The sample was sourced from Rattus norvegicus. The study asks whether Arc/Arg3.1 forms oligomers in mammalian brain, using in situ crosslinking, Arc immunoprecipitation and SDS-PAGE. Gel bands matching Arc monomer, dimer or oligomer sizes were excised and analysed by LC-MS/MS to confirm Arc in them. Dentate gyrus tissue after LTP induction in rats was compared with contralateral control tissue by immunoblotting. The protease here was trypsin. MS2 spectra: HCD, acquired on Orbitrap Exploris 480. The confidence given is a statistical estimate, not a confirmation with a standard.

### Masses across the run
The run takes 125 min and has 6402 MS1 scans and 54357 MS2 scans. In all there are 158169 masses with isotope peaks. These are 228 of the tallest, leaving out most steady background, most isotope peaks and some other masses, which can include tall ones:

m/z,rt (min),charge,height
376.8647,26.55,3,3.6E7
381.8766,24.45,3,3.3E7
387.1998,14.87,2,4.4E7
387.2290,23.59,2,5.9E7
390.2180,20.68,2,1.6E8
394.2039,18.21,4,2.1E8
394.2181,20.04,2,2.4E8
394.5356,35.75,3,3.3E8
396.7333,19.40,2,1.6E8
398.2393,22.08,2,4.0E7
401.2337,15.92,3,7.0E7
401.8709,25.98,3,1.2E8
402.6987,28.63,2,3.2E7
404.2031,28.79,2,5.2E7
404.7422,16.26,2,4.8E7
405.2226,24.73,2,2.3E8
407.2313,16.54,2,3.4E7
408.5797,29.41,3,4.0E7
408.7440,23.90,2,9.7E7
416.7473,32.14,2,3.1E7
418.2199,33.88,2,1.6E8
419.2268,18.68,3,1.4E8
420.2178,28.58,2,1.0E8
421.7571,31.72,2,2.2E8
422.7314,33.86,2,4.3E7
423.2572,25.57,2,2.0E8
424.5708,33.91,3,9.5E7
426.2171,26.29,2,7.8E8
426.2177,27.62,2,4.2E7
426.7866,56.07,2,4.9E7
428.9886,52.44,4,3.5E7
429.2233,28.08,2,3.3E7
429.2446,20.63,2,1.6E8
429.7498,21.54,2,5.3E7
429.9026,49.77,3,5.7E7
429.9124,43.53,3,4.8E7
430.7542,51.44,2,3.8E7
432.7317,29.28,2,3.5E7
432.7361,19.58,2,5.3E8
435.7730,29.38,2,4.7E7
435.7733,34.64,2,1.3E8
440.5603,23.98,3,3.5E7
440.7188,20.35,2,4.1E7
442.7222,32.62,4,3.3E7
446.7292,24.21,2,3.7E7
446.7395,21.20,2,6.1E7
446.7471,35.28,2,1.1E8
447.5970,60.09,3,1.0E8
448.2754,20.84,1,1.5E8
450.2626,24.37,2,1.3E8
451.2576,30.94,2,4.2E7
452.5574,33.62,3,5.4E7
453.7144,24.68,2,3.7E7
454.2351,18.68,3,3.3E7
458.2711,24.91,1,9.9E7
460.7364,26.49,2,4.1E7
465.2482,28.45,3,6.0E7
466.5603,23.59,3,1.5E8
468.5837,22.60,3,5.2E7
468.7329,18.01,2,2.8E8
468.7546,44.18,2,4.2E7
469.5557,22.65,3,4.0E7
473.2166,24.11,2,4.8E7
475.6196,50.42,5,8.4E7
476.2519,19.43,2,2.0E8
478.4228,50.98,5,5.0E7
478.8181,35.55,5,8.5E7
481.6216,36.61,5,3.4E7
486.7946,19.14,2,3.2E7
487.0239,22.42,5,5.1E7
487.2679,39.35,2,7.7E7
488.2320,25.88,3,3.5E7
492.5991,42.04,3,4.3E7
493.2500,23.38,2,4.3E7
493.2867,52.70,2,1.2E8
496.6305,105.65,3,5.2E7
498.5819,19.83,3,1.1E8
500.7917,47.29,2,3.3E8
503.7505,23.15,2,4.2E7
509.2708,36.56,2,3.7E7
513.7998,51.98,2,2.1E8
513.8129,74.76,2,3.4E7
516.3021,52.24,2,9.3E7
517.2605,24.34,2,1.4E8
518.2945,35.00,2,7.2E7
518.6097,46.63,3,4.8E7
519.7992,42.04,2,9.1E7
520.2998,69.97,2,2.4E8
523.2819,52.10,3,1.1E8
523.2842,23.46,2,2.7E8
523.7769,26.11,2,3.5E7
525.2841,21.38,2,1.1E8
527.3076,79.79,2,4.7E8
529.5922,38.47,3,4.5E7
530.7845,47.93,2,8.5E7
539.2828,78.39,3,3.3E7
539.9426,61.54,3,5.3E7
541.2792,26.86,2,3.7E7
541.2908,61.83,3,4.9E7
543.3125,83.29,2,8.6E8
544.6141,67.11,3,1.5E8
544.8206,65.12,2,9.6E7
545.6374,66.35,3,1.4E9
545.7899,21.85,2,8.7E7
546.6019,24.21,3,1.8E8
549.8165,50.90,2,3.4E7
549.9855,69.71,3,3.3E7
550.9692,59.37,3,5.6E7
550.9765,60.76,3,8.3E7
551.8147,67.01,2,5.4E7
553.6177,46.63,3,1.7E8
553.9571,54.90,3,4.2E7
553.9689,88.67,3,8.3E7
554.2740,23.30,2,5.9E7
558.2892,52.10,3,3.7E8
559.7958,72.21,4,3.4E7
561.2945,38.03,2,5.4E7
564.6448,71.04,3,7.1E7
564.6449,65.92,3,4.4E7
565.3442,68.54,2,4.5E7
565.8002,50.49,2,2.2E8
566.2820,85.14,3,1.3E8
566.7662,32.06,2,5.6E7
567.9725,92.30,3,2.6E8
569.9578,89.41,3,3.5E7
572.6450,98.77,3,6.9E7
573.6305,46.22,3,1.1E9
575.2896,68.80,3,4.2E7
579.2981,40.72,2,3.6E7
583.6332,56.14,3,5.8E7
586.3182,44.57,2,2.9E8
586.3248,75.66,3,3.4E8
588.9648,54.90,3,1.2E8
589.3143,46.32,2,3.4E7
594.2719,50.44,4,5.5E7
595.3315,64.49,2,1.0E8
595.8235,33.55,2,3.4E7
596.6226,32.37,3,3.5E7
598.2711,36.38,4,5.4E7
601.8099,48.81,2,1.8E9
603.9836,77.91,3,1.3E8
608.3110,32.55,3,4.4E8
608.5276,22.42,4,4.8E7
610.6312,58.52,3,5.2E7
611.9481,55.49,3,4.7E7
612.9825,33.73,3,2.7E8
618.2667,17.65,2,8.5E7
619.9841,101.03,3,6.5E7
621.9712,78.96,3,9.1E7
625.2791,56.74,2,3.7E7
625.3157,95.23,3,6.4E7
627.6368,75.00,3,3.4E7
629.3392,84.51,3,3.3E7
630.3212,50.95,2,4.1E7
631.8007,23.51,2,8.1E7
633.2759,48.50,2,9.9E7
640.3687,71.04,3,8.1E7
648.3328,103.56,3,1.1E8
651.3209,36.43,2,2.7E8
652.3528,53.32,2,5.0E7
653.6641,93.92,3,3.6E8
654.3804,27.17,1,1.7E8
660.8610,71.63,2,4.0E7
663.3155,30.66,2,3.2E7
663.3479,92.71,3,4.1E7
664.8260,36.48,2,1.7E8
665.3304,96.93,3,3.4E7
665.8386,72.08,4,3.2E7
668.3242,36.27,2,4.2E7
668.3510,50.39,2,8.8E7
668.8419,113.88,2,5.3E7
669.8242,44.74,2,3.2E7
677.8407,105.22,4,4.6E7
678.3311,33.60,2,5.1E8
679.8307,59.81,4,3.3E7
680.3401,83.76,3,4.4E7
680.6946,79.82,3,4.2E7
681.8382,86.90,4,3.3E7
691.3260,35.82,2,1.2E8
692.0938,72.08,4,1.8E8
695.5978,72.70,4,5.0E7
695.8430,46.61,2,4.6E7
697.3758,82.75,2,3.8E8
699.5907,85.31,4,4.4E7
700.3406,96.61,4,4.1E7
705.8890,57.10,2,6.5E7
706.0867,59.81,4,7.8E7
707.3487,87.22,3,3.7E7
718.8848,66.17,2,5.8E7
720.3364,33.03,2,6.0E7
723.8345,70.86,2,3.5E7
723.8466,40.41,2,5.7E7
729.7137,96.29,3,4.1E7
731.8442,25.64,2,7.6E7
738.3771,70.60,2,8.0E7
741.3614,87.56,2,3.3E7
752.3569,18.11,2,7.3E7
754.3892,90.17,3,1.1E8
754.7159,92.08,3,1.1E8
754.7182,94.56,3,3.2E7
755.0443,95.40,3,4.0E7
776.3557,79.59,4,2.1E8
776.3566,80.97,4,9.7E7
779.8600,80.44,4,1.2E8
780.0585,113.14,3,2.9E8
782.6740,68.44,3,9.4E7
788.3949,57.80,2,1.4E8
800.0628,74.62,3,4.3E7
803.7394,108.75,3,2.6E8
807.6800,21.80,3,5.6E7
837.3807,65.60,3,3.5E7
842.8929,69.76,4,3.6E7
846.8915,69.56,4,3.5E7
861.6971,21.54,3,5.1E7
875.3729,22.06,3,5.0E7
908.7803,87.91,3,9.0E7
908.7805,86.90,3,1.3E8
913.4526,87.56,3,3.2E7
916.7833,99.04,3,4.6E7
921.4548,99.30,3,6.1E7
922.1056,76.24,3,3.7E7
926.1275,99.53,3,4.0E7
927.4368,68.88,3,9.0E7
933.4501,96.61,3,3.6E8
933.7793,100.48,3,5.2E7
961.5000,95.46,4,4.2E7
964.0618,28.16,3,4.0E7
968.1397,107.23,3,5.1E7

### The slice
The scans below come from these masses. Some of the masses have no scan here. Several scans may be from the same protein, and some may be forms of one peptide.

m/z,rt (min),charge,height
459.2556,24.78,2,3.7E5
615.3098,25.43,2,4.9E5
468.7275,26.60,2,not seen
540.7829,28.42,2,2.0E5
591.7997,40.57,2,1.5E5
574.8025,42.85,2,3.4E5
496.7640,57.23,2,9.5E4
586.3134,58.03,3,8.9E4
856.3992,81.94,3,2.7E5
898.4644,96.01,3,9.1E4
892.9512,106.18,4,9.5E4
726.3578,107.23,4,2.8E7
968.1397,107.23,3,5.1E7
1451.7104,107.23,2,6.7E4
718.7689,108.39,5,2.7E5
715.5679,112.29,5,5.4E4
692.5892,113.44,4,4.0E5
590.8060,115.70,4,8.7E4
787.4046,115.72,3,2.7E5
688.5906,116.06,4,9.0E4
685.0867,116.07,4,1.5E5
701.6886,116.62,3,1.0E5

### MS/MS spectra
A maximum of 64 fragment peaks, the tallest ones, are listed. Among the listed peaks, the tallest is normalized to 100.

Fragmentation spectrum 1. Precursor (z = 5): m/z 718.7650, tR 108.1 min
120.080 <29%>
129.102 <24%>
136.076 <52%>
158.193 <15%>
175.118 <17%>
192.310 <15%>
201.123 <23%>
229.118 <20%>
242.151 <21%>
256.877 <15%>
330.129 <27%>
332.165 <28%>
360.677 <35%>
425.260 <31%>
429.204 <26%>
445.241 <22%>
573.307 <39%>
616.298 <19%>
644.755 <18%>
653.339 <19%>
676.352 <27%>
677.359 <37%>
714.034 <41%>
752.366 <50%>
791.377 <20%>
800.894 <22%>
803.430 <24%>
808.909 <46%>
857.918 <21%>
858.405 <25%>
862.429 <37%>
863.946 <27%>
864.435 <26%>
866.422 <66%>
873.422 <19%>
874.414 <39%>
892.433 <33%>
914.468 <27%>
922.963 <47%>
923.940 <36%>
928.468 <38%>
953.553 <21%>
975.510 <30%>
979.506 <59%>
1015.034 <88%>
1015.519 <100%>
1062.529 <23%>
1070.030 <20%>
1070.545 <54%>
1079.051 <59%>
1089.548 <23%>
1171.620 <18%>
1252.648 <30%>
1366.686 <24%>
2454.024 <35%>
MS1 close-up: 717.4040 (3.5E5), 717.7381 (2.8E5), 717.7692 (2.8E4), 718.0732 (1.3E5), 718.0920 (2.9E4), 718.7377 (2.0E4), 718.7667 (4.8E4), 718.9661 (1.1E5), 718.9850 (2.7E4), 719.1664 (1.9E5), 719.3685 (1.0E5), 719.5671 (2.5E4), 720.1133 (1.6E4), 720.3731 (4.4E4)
Suggested sequence: M[+15.9949]ALLQM[+15.9949]ATVEEAIQALIDLHNYNLGENHHLR
Est. probability: 0.99
What each peak is: [(175.118, "y1"), (425.260, "y3"), (676.352, "y5"), (862.429, "y7"), (975.510, "y8"), (1089.548, "y9"), (1366.686, "y11"), (752.366, "y12^2+"), (808.909, "y13^2+"), (866.422, "y14^2+"), (922.963, "y15^2+"), (979.506, "y16^2+"), (653.339, "y16^3+"), (1015.034, "y17^2+"), (1079.051, "y18^2+"), (332.165, "b3"), (445.241, "b4"), (573.307, "b5"), (791.377, "b7"), (892.433, "b8"), (857.918, "y14-NH3^2+"), (1070.030, "y18-H2O^2+"), (1070.545, "y18-NH3^2+"), (874.414, "b8-H2O"), (864.435, "a8"), (201.123, "internal TV"), (229.118, "internal VE"), (242.151, "internal LQ"), (330.129, "internal EEA"), (136.076, "imm(Y)")]

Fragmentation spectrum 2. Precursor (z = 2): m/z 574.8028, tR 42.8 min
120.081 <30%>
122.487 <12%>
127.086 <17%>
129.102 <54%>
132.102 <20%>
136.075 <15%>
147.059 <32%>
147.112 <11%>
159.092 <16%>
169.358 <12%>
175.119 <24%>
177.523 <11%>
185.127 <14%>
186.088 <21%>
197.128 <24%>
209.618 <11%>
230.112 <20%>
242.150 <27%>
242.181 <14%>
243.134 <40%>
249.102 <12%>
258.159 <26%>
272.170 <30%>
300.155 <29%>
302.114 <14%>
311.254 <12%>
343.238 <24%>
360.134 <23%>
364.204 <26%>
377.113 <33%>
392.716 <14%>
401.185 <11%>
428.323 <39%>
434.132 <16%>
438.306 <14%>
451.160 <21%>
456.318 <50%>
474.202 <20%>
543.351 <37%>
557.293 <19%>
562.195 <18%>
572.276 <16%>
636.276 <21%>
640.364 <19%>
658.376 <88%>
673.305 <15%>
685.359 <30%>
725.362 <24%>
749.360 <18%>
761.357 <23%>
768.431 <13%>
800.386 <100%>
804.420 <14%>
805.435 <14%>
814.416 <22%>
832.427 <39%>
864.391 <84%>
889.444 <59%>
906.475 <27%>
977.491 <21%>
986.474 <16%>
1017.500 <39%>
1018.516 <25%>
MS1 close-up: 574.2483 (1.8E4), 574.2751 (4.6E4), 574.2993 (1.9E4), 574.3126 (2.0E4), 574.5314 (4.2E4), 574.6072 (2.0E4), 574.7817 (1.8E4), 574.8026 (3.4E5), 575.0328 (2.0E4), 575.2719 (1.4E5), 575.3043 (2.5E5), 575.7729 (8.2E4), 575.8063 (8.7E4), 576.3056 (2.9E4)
Suggested sequence: KITISDC[+71.0371]GQL
Est. probability: 0.90
What each peak is: [(132.102, "y1"), (343.238, "b3"), (456.318, "b4"), (543.351, "b5"), (658.376, "b6"), (832.427, "b7"), (889.444, "b8"), (1017.500, "b9"), (242.150, "y2-H2O"), (243.134, "y2-NH3"), (300.155, "y3-NH3"), (474.202, "y4-NH3"), (438.306, "b4-H2O"), (640.364, "b6-H2O"), (814.416, "b7-H2O"), (428.323, "a4"), (360.134, "internal C[+71.0371]GQ"), (377.113, "internal SDC[+71.0371]"), (434.132, "internal SDC[+71.0371]G")]

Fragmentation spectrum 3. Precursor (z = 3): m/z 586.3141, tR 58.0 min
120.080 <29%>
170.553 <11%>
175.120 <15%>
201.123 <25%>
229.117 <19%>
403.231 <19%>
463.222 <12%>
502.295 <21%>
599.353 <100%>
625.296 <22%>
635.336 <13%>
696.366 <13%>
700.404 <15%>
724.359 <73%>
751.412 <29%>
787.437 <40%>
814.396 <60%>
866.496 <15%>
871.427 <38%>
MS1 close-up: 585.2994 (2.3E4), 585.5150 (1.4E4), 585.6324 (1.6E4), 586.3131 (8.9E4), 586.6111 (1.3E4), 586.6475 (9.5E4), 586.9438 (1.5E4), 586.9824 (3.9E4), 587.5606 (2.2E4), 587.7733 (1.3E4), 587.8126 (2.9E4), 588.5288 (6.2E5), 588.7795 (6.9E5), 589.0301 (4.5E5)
Suggested sequence: AISHTDVFVSTPVLDR
Est. probability: 0.99
What each peak is: [(175.120, "y1"), (403.231, "y3"), (502.295, "y4"), (599.353, "y5"), (700.404, "y6"), (787.437, "y7"), (625.296, "b6"), (724.359, "b7"), (871.427, "b8"), (696.366, "a7"), (201.123, "internal IS"), (229.117, "internal LD"), (463.222, "internal TDVF"), (120.080, "imm(F)")]

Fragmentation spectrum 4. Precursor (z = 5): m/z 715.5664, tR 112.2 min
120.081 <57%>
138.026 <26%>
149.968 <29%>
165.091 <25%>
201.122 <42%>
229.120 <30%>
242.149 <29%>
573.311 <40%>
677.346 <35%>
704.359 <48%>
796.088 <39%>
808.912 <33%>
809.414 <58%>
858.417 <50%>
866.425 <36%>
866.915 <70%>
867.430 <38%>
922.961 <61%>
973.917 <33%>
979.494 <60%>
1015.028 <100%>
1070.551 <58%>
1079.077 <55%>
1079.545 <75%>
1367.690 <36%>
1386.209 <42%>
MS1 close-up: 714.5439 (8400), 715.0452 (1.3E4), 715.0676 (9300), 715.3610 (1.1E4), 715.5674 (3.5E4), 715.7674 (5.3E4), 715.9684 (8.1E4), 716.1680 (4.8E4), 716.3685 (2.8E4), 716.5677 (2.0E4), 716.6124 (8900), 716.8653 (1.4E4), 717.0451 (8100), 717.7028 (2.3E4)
Relative to scan 1, the neutral mass is about 15.99 Da lighter. Recurring here: that scan's b5, y13^2+, y14^2+, y15^2+ and y17^2+.
Suggested sequence: M[+15.9949]ALLQMATVEEAIQALIDLHNYNLGENHHLR
Est. probability: 0.55
Other candidates: anything else (prob. 0.45)
What each peak is: [(808.912, "y13^2+"), (866.425, "y14^2+"), (922.961, "y15^2+"), (1015.028, "y17^2+"), (573.311, "b5"), (1070.551, "y18-NH3^2+"), (229.120, "internal VE"), (809.414, "y13^2+ 13C")]

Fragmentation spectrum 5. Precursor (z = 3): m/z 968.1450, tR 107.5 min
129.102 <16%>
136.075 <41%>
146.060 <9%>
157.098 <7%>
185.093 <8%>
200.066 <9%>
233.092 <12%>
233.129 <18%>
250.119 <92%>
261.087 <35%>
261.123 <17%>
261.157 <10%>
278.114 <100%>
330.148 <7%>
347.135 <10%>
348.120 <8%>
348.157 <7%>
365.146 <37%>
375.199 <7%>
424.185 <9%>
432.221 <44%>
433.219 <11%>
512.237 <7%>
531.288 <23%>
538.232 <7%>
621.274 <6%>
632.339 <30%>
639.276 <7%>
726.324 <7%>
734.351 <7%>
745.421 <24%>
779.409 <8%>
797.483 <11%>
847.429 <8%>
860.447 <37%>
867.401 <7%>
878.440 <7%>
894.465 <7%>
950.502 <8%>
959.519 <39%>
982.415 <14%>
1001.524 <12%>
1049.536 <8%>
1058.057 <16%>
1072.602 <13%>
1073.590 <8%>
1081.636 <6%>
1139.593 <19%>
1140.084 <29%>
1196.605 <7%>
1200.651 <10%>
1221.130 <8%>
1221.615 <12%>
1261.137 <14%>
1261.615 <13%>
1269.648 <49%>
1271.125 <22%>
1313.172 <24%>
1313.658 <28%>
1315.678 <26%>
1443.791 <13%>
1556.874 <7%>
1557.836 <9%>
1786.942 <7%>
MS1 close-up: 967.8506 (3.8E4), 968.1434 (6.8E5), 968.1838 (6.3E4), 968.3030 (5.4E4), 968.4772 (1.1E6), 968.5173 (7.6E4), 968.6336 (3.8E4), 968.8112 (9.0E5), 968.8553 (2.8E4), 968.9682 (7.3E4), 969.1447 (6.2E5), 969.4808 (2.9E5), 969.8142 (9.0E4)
Suggested sequence: NYSPYYNTIDDLKDQIVDLTVGNNK
Est. probability: 0.99
What each peak is: [(261.157, "y2"), (375.199, "y3"), (432.221, "y4"), (531.288, "y5"), (632.339, "y6"), (745.421, "y7"), (860.447, "y8"), (959.519, "y9"), (1072.602, "y10"), (1200.651, "y11"), (1315.678, "y12"), (1443.791, "y13"), (1556.874, "y14"), (1786.942, "y16"), (950.502, "y17^2+"), (1058.057, "y19^2+"), (1139.593, "y20^2+"), (1221.130, "y21^2+"), (1269.648, "y22^2+"), (1313.172, "y23^2+"), (278.114, "b2"), (365.146, "b3"), (129.102, "y1-H2O"), (1049.536, "y19-NH3^2+"), (1261.137, "y22-NH3^2+"), (261.087, "b2-NH3"), (347.135, "b3-H2O"), (348.120, "b3-NH3"), (250.119, "a2"), (157.098, "internal VG"), (185.093, "internal SP"), (233.129, "internal PY-CO"), (261.123, "internal PY"), (330.148, "internal YSP-H2O"), (348.157, "internal YSP"), (424.185, "internal PYY"), (538.232, "internal PYYN"), (639.276, "internal PYYNT"), (136.075, "imm(Y)")]

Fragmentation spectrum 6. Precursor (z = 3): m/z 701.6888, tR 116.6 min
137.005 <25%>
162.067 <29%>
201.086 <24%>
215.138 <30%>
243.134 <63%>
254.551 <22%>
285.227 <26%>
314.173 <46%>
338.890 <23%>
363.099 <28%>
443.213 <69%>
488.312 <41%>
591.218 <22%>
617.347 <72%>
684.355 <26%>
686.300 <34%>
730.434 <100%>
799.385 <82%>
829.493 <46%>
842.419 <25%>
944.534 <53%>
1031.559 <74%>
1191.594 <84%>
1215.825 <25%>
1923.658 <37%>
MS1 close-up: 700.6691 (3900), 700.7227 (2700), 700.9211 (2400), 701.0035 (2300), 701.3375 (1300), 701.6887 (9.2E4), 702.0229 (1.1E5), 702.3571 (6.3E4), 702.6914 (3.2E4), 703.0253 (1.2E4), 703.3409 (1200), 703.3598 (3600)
Suggested sequence: IEAELQDIC[+57.0215]SDVLELLDK
Est. probability: 0.99
What each peak is: [(488.312, "y4"), (617.347, "y5"), (730.434, "y6"), (829.493, "y7"), (944.534, "y8"), (1031.559, "y9"), (1191.594, "y10"), (243.134, "b2"), (314.173, "b3"), (443.213, "b4"), (684.355, "b6"), (799.385, "b7"), (215.138, "a2"), (201.086, "internal EA"), (363.099, "internal C[+57.0215]SD")]

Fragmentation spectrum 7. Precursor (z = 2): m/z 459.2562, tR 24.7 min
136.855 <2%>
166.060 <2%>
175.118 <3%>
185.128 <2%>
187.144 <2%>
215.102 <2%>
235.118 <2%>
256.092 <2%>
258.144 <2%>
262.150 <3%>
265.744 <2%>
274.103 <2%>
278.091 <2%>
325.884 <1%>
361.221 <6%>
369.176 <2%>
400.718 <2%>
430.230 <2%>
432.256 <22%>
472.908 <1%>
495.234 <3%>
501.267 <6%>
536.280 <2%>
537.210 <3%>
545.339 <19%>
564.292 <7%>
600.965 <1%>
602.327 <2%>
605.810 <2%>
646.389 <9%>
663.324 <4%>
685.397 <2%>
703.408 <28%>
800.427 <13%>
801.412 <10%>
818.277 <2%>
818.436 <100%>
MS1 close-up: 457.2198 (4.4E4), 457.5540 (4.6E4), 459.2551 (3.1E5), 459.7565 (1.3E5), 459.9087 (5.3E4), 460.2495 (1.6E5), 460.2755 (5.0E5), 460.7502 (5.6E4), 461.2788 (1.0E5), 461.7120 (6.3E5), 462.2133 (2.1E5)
Suggested sequence: VEGSLAVSR
Est. probability: 0.99
What each peak is: [(175.118, "y1"), (262.150, "y2"), (361.221, "y3"), (432.256, "y4"), (545.339, "y5"), (818.436, "y8"), (800.427, "y8-H2O"), (801.412, "y8-NH3"), (400.718, "y8-H2O^2+"), (258.144, "a3"), (185.128, "internal LA"), (256.092, "internal EGS-H2O"), (274.103, "internal EGS")]

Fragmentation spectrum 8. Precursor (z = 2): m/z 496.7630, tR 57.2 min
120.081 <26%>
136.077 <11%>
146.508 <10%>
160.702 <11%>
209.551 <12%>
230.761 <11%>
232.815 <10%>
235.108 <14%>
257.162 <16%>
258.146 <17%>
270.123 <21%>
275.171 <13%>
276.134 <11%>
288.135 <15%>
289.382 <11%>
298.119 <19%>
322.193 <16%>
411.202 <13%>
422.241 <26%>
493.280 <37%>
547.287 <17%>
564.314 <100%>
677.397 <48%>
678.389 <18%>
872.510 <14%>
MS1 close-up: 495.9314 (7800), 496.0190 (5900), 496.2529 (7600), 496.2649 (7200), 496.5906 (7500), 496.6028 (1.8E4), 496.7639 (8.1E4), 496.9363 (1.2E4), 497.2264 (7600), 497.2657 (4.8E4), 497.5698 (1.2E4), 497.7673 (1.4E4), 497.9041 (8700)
Suggested sequence: EWIAAFQK
Est. probability: 0.99
What each peak is: [(275.171, "y2"), (422.241, "y3"), (493.280, "y4"), (564.314, "y5"), (677.397, "y6"), (257.162, "y2-H2O"), (258.146, "y2-NH3"), (547.287, "y5-NH3"), (298.119, "b2-H2O"), (411.202, "b3-H2O"), (288.135, "a2"), (276.134, "internal FQ"), (120.081, "imm(F)")]

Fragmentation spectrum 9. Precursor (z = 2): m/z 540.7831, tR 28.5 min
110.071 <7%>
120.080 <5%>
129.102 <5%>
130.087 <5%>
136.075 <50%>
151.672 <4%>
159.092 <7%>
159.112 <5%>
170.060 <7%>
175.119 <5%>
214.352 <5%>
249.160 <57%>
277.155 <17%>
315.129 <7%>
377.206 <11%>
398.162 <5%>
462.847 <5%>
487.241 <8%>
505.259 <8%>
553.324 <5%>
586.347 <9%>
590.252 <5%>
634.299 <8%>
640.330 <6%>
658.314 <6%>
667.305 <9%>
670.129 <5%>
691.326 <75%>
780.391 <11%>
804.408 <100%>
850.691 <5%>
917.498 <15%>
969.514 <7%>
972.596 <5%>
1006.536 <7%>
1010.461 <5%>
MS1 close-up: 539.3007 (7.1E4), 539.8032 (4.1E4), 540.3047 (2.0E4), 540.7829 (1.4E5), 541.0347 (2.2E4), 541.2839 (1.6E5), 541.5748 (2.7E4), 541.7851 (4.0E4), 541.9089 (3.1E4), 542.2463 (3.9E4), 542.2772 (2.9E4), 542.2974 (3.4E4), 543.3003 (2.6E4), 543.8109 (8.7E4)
Suggested sequence: YLIGEQTEK
Est. probability: 0.99
What each peak is: [(377.206, "y3"), (505.259, "y4"), (634.299, "y5"), (691.326, "y6"), (804.408, "y7"), (917.498, "y8"), (277.155, "b2"), (129.102, "y1-H2O"), (130.087, "y1-NH3"), (249.160, "a2"), (315.129, "internal GEQ"), (136.075, "imm(Y)")]

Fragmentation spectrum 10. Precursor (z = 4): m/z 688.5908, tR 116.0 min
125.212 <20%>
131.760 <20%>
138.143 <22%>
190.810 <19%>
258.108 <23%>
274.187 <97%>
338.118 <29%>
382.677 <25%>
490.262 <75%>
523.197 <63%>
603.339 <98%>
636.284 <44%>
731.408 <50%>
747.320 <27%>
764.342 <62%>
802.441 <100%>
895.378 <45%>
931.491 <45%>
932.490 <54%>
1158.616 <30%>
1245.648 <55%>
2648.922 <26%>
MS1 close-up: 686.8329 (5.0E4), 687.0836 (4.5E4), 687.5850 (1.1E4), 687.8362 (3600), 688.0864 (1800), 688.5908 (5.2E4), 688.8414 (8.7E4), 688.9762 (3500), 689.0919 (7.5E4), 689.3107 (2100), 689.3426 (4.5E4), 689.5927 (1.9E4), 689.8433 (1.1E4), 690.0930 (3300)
Suggested sequence: YC[+71.0371]GQLQMIQEQISNLEAQITDVR
Est. probability: 0.75
Other candidates: anything else (prob. 0.25)
What each peak is: [(274.187, "y2"), (490.262, "y4"), (603.339, "y5"), (731.408, "y6"), (802.441, "y7"), (931.491, "y8"), (1158.616, "y10"), (1245.648, "y11"), (338.118, "b2"), (523.197, "b4"), (636.284, "b5"), (764.342, "b6"), (895.378, "b7"), (747.320, "b6-NH3"), (258.108, "internal QE")]

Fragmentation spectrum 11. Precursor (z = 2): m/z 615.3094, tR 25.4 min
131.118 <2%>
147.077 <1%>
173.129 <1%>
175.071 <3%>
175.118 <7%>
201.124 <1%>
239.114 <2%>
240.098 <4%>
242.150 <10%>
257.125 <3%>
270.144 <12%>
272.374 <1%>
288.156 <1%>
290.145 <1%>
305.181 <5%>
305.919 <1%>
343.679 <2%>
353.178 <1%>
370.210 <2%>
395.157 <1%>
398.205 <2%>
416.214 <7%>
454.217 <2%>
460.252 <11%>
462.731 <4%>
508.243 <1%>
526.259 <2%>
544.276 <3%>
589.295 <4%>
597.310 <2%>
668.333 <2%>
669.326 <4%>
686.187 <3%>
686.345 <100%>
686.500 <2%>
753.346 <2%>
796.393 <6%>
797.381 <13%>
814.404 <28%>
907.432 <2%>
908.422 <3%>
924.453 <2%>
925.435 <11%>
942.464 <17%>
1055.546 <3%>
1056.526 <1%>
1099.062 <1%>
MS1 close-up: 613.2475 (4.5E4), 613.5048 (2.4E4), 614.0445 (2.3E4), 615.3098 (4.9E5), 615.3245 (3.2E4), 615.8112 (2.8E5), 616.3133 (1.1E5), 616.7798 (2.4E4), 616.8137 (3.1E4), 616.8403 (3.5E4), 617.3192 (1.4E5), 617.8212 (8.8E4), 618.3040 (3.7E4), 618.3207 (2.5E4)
Suggested sequence: SSLQQPEGIDR
Est. probability: 0.99
What each peak is: [(175.118, "y1"), (290.145, "y2"), (460.252, "y4"), (589.295, "y5"), (686.345, "y6"), (343.679, "y6^2+"), (814.404, "y7"), (942.464, "y8"), (1055.546, "y9"), (175.071, "b2"), (288.156, "b3"), (416.214, "b4"), (544.276, "b5"), (668.333, "y6-H2O"), (669.326, "y6-NH3"), (796.393, "y7-H2O"), (797.381, "y7-NH3"), (924.453, "y8-H2O"), (925.435, "y8-NH3"), (462.731, "y8-H2O^2+"), (270.144, "b3-H2O"), (398.205, "b4-H2O"), (526.259, "b5-H2O"), (753.346, "b7-NH3"), (147.077, "a2"), (173.129, "internal SL-CO"), (201.124, "internal SL"), (242.150, "internal LQ"), (257.125, "internal QQ"), (370.210, "internal LQQ")]

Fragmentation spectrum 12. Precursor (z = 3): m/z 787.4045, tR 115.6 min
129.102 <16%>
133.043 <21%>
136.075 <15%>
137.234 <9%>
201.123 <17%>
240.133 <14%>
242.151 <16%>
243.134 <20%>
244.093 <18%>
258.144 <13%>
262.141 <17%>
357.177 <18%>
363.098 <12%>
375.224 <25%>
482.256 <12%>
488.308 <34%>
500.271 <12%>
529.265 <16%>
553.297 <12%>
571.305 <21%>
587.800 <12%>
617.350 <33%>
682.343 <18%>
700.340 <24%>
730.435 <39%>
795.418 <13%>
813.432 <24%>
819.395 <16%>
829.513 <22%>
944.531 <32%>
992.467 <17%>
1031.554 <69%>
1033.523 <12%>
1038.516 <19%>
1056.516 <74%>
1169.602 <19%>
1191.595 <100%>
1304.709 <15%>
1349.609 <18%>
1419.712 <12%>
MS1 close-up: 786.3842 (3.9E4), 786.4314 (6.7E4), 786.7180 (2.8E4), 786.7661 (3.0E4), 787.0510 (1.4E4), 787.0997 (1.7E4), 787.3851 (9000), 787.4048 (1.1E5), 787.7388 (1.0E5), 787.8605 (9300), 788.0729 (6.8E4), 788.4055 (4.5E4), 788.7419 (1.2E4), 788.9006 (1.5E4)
Against scan 6, this peptide measures about 257.15 Da heavier. Shared peaks include that scan's y4, y5, y6, y7, y8, y9 and y10. Shifted by that mass: that scan's b2 to 500.271 (b4 here), b7 to 1056.516 (b9 here).
Suggested sequence: EKIEAELQDIC[+57.0215]SDVLELLDK
Est. probability: 0.99
What each peak is: [(262.141, "y2"), (375.224, "y3"), (488.308, "y4"), (617.350, "y5"), (730.435, "y6"), (829.513, "y7"), (944.531, "y8"), (1031.554, "y9"), (1191.595, "y10"), (1419.712, "y12"), (258.144, "b2"), (500.271, "b4"), (571.305, "b5"), (700.340, "b6"), (813.432, "b7"), (1056.516, "b9"), (1169.602, "b10"), (129.102, "y1-H2O"), (240.133, "b2-H2O"), (482.256, "b4-H2O"), (553.297, "b5-H2O"), (682.343, "b6-H2O"), (795.418, "b7-H2O"), (1038.516, "b9-H2O"), (242.151, "internal LQ"), (243.134, "internal IE"), (244.093, "internal QD"), (357.177, "internal LQD"), (363.098, "internal C[+57.0215]SD"), (133.043, "imm(C(cam))")]

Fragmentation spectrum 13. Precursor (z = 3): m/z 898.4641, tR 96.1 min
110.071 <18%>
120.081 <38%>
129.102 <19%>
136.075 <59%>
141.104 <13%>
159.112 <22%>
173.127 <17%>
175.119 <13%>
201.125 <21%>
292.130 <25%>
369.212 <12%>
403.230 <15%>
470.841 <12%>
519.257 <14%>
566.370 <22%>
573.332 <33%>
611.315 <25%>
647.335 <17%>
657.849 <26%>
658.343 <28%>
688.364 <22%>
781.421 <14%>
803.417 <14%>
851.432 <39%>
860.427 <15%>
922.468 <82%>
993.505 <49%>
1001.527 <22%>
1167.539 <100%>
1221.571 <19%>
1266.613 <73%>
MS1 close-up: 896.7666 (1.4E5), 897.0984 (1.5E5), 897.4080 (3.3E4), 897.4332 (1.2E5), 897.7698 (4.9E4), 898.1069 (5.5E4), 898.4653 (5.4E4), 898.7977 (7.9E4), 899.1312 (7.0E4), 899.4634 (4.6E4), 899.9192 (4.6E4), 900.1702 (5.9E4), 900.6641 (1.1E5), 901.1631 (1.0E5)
Suggested sequence: none found

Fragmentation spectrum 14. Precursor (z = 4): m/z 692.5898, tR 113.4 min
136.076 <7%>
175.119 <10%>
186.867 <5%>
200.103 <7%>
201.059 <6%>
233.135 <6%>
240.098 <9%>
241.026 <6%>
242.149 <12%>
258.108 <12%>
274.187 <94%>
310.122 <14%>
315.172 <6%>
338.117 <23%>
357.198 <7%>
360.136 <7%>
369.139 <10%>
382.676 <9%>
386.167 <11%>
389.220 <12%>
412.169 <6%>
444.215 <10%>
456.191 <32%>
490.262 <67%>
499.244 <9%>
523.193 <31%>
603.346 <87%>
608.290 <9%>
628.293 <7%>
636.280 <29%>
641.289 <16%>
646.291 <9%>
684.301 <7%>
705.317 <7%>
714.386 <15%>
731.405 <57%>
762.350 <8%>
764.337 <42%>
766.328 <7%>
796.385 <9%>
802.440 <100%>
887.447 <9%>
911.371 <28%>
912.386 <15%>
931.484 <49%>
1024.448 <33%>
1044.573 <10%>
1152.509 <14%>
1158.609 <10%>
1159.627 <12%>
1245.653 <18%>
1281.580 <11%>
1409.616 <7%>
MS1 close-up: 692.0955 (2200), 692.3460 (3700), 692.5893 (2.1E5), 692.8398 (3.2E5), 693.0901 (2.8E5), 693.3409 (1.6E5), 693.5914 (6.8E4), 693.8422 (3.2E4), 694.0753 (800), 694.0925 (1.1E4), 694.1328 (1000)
Suggested sequence: YC[+71.0371]GQLQM[+15.9949]IQEQISNLEAQITDVR
Est. probability: 0.75
Other candidates: anything else (prob. 0.25)
What each peak is: [(175.119, "y1"), (274.187, "y2"), (389.220, "y3"), (490.262, "y4"), (603.346, "y5"), (731.405, "y6"), (802.440, "y7"), (931.484, "y8"), (1044.573, "y9"), (1158.609, "y10"), (1245.653, "y11"), (338.117, "b2"), (523.193, "b4"), (636.280, "b5"), (764.337, "b6"), (911.371, "b7"), (1024.448, "b8"), (1152.509, "b9"), (1409.616, "b11"), (714.386, "y6-NH3"), (357.198, "y6-H2O^2+"), (310.122, "a2"), (608.290, "a5"), (200.103, "internal AQ"), (240.098, "internal QE-H2O"), (242.149, "internal QL"), (258.108, "internal QE"), (360.136, "internal C[+71.0371]GQ"), (386.167, "internal QEQ"), (136.076, "imm(Y)")]

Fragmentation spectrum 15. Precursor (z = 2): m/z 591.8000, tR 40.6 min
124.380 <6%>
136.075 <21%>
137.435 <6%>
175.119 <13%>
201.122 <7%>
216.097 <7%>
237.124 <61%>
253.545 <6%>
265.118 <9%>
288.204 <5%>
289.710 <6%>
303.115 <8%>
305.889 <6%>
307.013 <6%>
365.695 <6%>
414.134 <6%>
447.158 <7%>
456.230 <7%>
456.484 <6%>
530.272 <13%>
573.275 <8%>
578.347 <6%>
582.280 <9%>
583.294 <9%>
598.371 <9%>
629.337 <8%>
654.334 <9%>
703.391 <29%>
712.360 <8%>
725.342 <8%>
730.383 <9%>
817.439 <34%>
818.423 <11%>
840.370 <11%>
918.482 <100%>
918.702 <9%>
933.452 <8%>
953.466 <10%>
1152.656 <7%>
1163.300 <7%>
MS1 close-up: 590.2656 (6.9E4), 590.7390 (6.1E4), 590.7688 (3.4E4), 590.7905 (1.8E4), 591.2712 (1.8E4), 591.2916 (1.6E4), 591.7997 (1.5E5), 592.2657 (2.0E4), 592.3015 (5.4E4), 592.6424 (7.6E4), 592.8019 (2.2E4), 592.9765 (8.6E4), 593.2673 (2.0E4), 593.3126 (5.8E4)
Suggested sequence: TYTNLC[+71.0371]QLR
Est. probability: 0.70
Other candidates: anything else (prob. 0.30)
What each peak is: [(175.119, "y1"), (288.204, "y2"), (703.391, "y5"), (817.439, "y6"), (918.482, "y7"), (265.118, "b2"), (573.275, "y4-NH3"), (237.124, "a2"), (583.294, "parent-NH3^2+"), (216.097, "internal TN"), (303.115, "internal C[+71.0371]Q"), (136.075, "imm(Y)")]

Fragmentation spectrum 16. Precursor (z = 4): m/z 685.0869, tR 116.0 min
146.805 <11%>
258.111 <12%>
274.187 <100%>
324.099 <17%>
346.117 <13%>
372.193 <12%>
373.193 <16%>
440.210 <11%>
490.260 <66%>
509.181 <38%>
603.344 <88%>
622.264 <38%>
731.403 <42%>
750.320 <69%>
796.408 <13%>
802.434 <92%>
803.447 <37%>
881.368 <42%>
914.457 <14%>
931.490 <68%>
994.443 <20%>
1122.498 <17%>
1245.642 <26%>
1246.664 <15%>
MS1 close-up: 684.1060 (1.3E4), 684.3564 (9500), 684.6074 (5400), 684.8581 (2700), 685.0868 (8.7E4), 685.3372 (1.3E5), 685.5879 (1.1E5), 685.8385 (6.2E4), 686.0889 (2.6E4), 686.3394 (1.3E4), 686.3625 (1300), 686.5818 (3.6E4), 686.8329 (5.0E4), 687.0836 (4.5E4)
Suggested sequence: YC[+57.0215]GQLQMIQEQISNLEAQITDVR
Est. probability: 0.99
What each peak is: [(274.187, "y2"), (490.260, "y4"), (603.344, "y5"), (731.403, "y6"), (802.434, "y7"), (931.490, "y8"), (1245.642, "y11"), (324.099, "b2"), (509.181, "b4"), (622.264, "b5"), (750.320, "b6"), (881.368, "b7"), (994.443, "b8"), (1122.498, "b9"), (914.457, "y8-NH3"), (346.117, "internal C[+57.0215]GQ")]

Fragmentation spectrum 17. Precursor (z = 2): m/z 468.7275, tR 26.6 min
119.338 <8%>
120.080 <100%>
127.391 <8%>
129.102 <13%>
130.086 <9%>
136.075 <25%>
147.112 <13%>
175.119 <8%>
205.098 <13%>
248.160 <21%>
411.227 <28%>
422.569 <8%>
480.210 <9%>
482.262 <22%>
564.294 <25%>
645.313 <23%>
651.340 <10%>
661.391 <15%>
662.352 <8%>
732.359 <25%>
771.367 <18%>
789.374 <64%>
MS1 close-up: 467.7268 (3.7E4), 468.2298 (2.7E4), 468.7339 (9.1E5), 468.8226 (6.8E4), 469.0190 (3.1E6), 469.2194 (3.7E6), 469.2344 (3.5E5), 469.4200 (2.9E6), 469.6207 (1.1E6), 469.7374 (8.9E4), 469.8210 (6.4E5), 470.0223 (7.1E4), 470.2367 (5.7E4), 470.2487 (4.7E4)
Suggested sequence: FGSYAYTK
Est. probability: 0.99
What each peak is: [(147.112, "y1"), (248.160, "y2"), (411.227, "y3"), (482.262, "y4"), (645.313, "y5"), (732.359, "y6"), (789.374, "y7"), (205.098, "b2"), (129.102, "y1-H2O"), (130.086, "y1-NH3"), (771.367, "y7-H2O"), (120.080, "imm(F)"), (136.075, "imm(Y)")]

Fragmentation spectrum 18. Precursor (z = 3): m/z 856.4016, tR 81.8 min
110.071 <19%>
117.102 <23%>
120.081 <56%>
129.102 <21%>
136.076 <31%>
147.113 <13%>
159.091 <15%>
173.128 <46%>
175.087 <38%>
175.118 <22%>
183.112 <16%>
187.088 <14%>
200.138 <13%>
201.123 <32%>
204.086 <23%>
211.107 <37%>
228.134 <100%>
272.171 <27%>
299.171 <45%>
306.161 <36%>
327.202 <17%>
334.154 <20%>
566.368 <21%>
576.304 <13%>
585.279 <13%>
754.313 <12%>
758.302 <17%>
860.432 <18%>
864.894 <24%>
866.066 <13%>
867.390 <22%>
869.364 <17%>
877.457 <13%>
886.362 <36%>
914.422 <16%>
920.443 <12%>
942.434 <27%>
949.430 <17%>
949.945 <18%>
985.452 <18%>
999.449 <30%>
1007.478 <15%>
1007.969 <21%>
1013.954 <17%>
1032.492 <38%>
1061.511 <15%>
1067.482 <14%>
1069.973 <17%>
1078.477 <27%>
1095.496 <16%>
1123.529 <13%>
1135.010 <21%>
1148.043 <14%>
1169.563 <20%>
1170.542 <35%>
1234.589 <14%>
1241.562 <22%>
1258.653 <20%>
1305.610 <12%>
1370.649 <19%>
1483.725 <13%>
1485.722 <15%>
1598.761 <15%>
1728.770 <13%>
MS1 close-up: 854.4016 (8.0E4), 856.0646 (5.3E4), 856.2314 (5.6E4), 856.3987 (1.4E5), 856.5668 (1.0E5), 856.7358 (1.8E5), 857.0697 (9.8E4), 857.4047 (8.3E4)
Suggested sequence: VQALEEANNDLENKIQDW[+31.9898]YDK
Est. probability: 0.85
Other candidates: anything else (prob. 0.15)
What each peak is: [(147.113, "y1"), (758.302, "y5"), (886.362, "y6"), (999.449, "y7"), (1241.562, "y9"), (1370.649, "y10"), (1483.725, "y11"), (1598.761, "y12"), (949.430, "y15^2+"), (1013.954, "y16^2+"), (1078.477, "y17^2+"), (1135.010, "y18^2+"), (1170.542, "y19^2+"), (1234.589, "y20^2+"), (228.134, "b2"), (299.171, "b3"), (129.102, "y1-H2O"), (1069.973, "y17-NH3^2+"), (211.107, "b2-NH3"), (1067.482, "b10-NH3"), (200.138, "a2"), (136.076, "imm(Y)"), (159.091, "imm(W)")]

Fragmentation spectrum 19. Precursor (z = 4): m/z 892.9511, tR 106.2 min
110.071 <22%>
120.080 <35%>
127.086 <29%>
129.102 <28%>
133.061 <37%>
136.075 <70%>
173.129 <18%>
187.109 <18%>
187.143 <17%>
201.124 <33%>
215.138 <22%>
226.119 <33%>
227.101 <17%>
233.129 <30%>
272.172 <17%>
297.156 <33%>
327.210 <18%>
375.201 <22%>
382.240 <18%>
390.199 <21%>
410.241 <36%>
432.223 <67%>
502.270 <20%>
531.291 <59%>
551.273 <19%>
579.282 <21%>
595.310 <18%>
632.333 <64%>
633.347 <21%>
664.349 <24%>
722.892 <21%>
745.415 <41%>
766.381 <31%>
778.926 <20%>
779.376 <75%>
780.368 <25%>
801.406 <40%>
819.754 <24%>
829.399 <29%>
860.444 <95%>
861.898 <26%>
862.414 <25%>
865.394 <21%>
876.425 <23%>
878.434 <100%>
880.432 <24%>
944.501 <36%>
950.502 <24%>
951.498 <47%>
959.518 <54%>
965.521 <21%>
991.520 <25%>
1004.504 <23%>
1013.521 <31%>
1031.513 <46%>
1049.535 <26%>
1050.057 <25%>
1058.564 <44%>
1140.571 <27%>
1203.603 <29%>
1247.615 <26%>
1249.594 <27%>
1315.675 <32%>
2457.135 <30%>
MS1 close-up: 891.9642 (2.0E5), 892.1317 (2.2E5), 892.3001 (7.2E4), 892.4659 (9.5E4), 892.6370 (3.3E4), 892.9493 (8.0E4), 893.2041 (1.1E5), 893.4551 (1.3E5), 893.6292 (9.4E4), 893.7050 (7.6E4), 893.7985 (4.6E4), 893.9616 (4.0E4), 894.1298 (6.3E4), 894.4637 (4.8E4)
Compared with scan 5, the neutral mass is about 666.36 Da heavier. Recurring here: that scan's y4, y5, y6, y7, y8, y9, y12 and y17^2+. Moved by the same mass: scan 5's b3 to 1031.513 (b10 here).
Suggested sequence: GPAAIQKN[+0.9840]YSPYYNTIDDLKDQIVDLTVGNNK
Est. probability: 0.80
Other candidates: GPAAIQ[+0.9840]KNYSPYYNTIDDLKDQIVDLTVGNNK (prob. 0.10)
What each peak is for the leading candidate: [(375.201, "y3"), (432.223, "y4"), (531.291, "y5"), (632.333, "y6"), (745.415, "y7"), (860.444, "y8"), (959.518, "y9"), (1315.675, "y12"), (778.926, "y14^2+"), (950.502, "y17^2+"), (226.119, "b3"), (297.156, "b4"), (410.241, "b5"), (944.501, "b9"), (1031.513, "b10"), (1013.521, "b27^3+"), (129.102, "y1-H2O"), (1049.535, "y19-NH3^2+"), (127.086, "a2"), (136.075, "imm(Y)")]

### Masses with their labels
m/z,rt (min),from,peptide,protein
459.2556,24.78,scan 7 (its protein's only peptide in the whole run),VEGSLAVSR,Ppm1n (rests on one peptide)
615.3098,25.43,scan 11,SSLQQPEGIDR,Pde1a
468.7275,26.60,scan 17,FGSYAYTK,Gabra3
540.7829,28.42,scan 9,YLIGEQTEK,Pde1a
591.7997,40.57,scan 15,TYTNLC[+71.0371]QLR (uncertain),"Htra1, if the peptide is right"
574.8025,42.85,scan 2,KITISDC[+71.0371]GQL,Ppia
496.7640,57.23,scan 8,EWIAAFQK,Adap1
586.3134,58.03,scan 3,AISHTDVFVSTPVLDR,Shisa6
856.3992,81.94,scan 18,VQALEEANNDLENKIQDW[+31.9898]YDK,"KRT9 of Homo sapiens (or a close relative), a contaminant"
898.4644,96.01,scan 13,unassigned,-
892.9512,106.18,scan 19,GPAAIQKN[+0.9840]YSPYYNTIDDLKDQIVDLTVGNNK (site uncertain),"KRT9 of Homo sapiens (or a close relative), a contaminant"
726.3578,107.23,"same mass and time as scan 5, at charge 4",NYSPYYNTIDDLKDQIVDLTVGNNK,"KRT9 of Homo sapiens (or a close relative), a contaminant"
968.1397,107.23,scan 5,NYSPYYNTIDDLKDQIVDLTVGNNK,"KRT9 of Homo sapiens (or a close relative), a contaminant"
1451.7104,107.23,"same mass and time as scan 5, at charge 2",NYSPYYNTIDDLKDQIVDLTVGNNK,"KRT9 of Homo sapiens (or a close relative), a contaminant"
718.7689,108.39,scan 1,M[+15.9949]ALLQM[+15.9949]ATVEEAIQALIDLHNYNLGENHHLR,Ptbp2
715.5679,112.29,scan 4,M[+15.9949]ALLQMATVEEAIQALIDLHNYNLGENHHLR (uncertain),"Ptbp2, if the peptide is right"
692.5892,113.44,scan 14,YC[+71.0371]GQLQM[+15.9949]IQEQISNLEAQITDVR (uncertain),"KRT9 of Homo sapiens (or a close relative), a contaminant, if the peptide is right"
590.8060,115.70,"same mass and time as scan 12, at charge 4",EKIEAELQDIC[+57.0215]SDVLELLDK,Ywhab
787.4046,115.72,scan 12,EKIEAELQDIC[+57.0215]SDVLELLDK,Ywhab
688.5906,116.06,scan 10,YC[+71.0371]GQLQMIQEQISNLEAQITDVR (uncertain),"KRT9 of Homo sapiens (or a close relative), a contaminant, if the peptide is right"
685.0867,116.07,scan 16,YC[+57.0215]GQLQMIQEQISNLEAQITDVR,"KRT9 of Homo sapiens (or a close relative), a contaminant"
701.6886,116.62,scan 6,IEAELQDIC[+57.0215]SDVLELLDK,Ywhab

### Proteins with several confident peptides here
- Scans 5, 16, 18 and 19: 4 peptides of Keratin, type I cytoskeletal 9 (KRT9, P35527, Homo sapiens), a common contaminant. These scans cover residues 171-191, 193-224 and 405-427 of its 623 residues. Scans 10 and 14 may belong here too.
- Scans 6 and 12: 2 peptides of 14-3-3 protein beta/alpha (Ywhab, P35213). These scans cover residues 86-105 of its 246 residues.
- Scans 9 and 11: 2 peptides of Phosphodiesterase (Pde1a, A0A8I5Y792). These scans cover residues 41-49 and 367-377 of its 565 residues.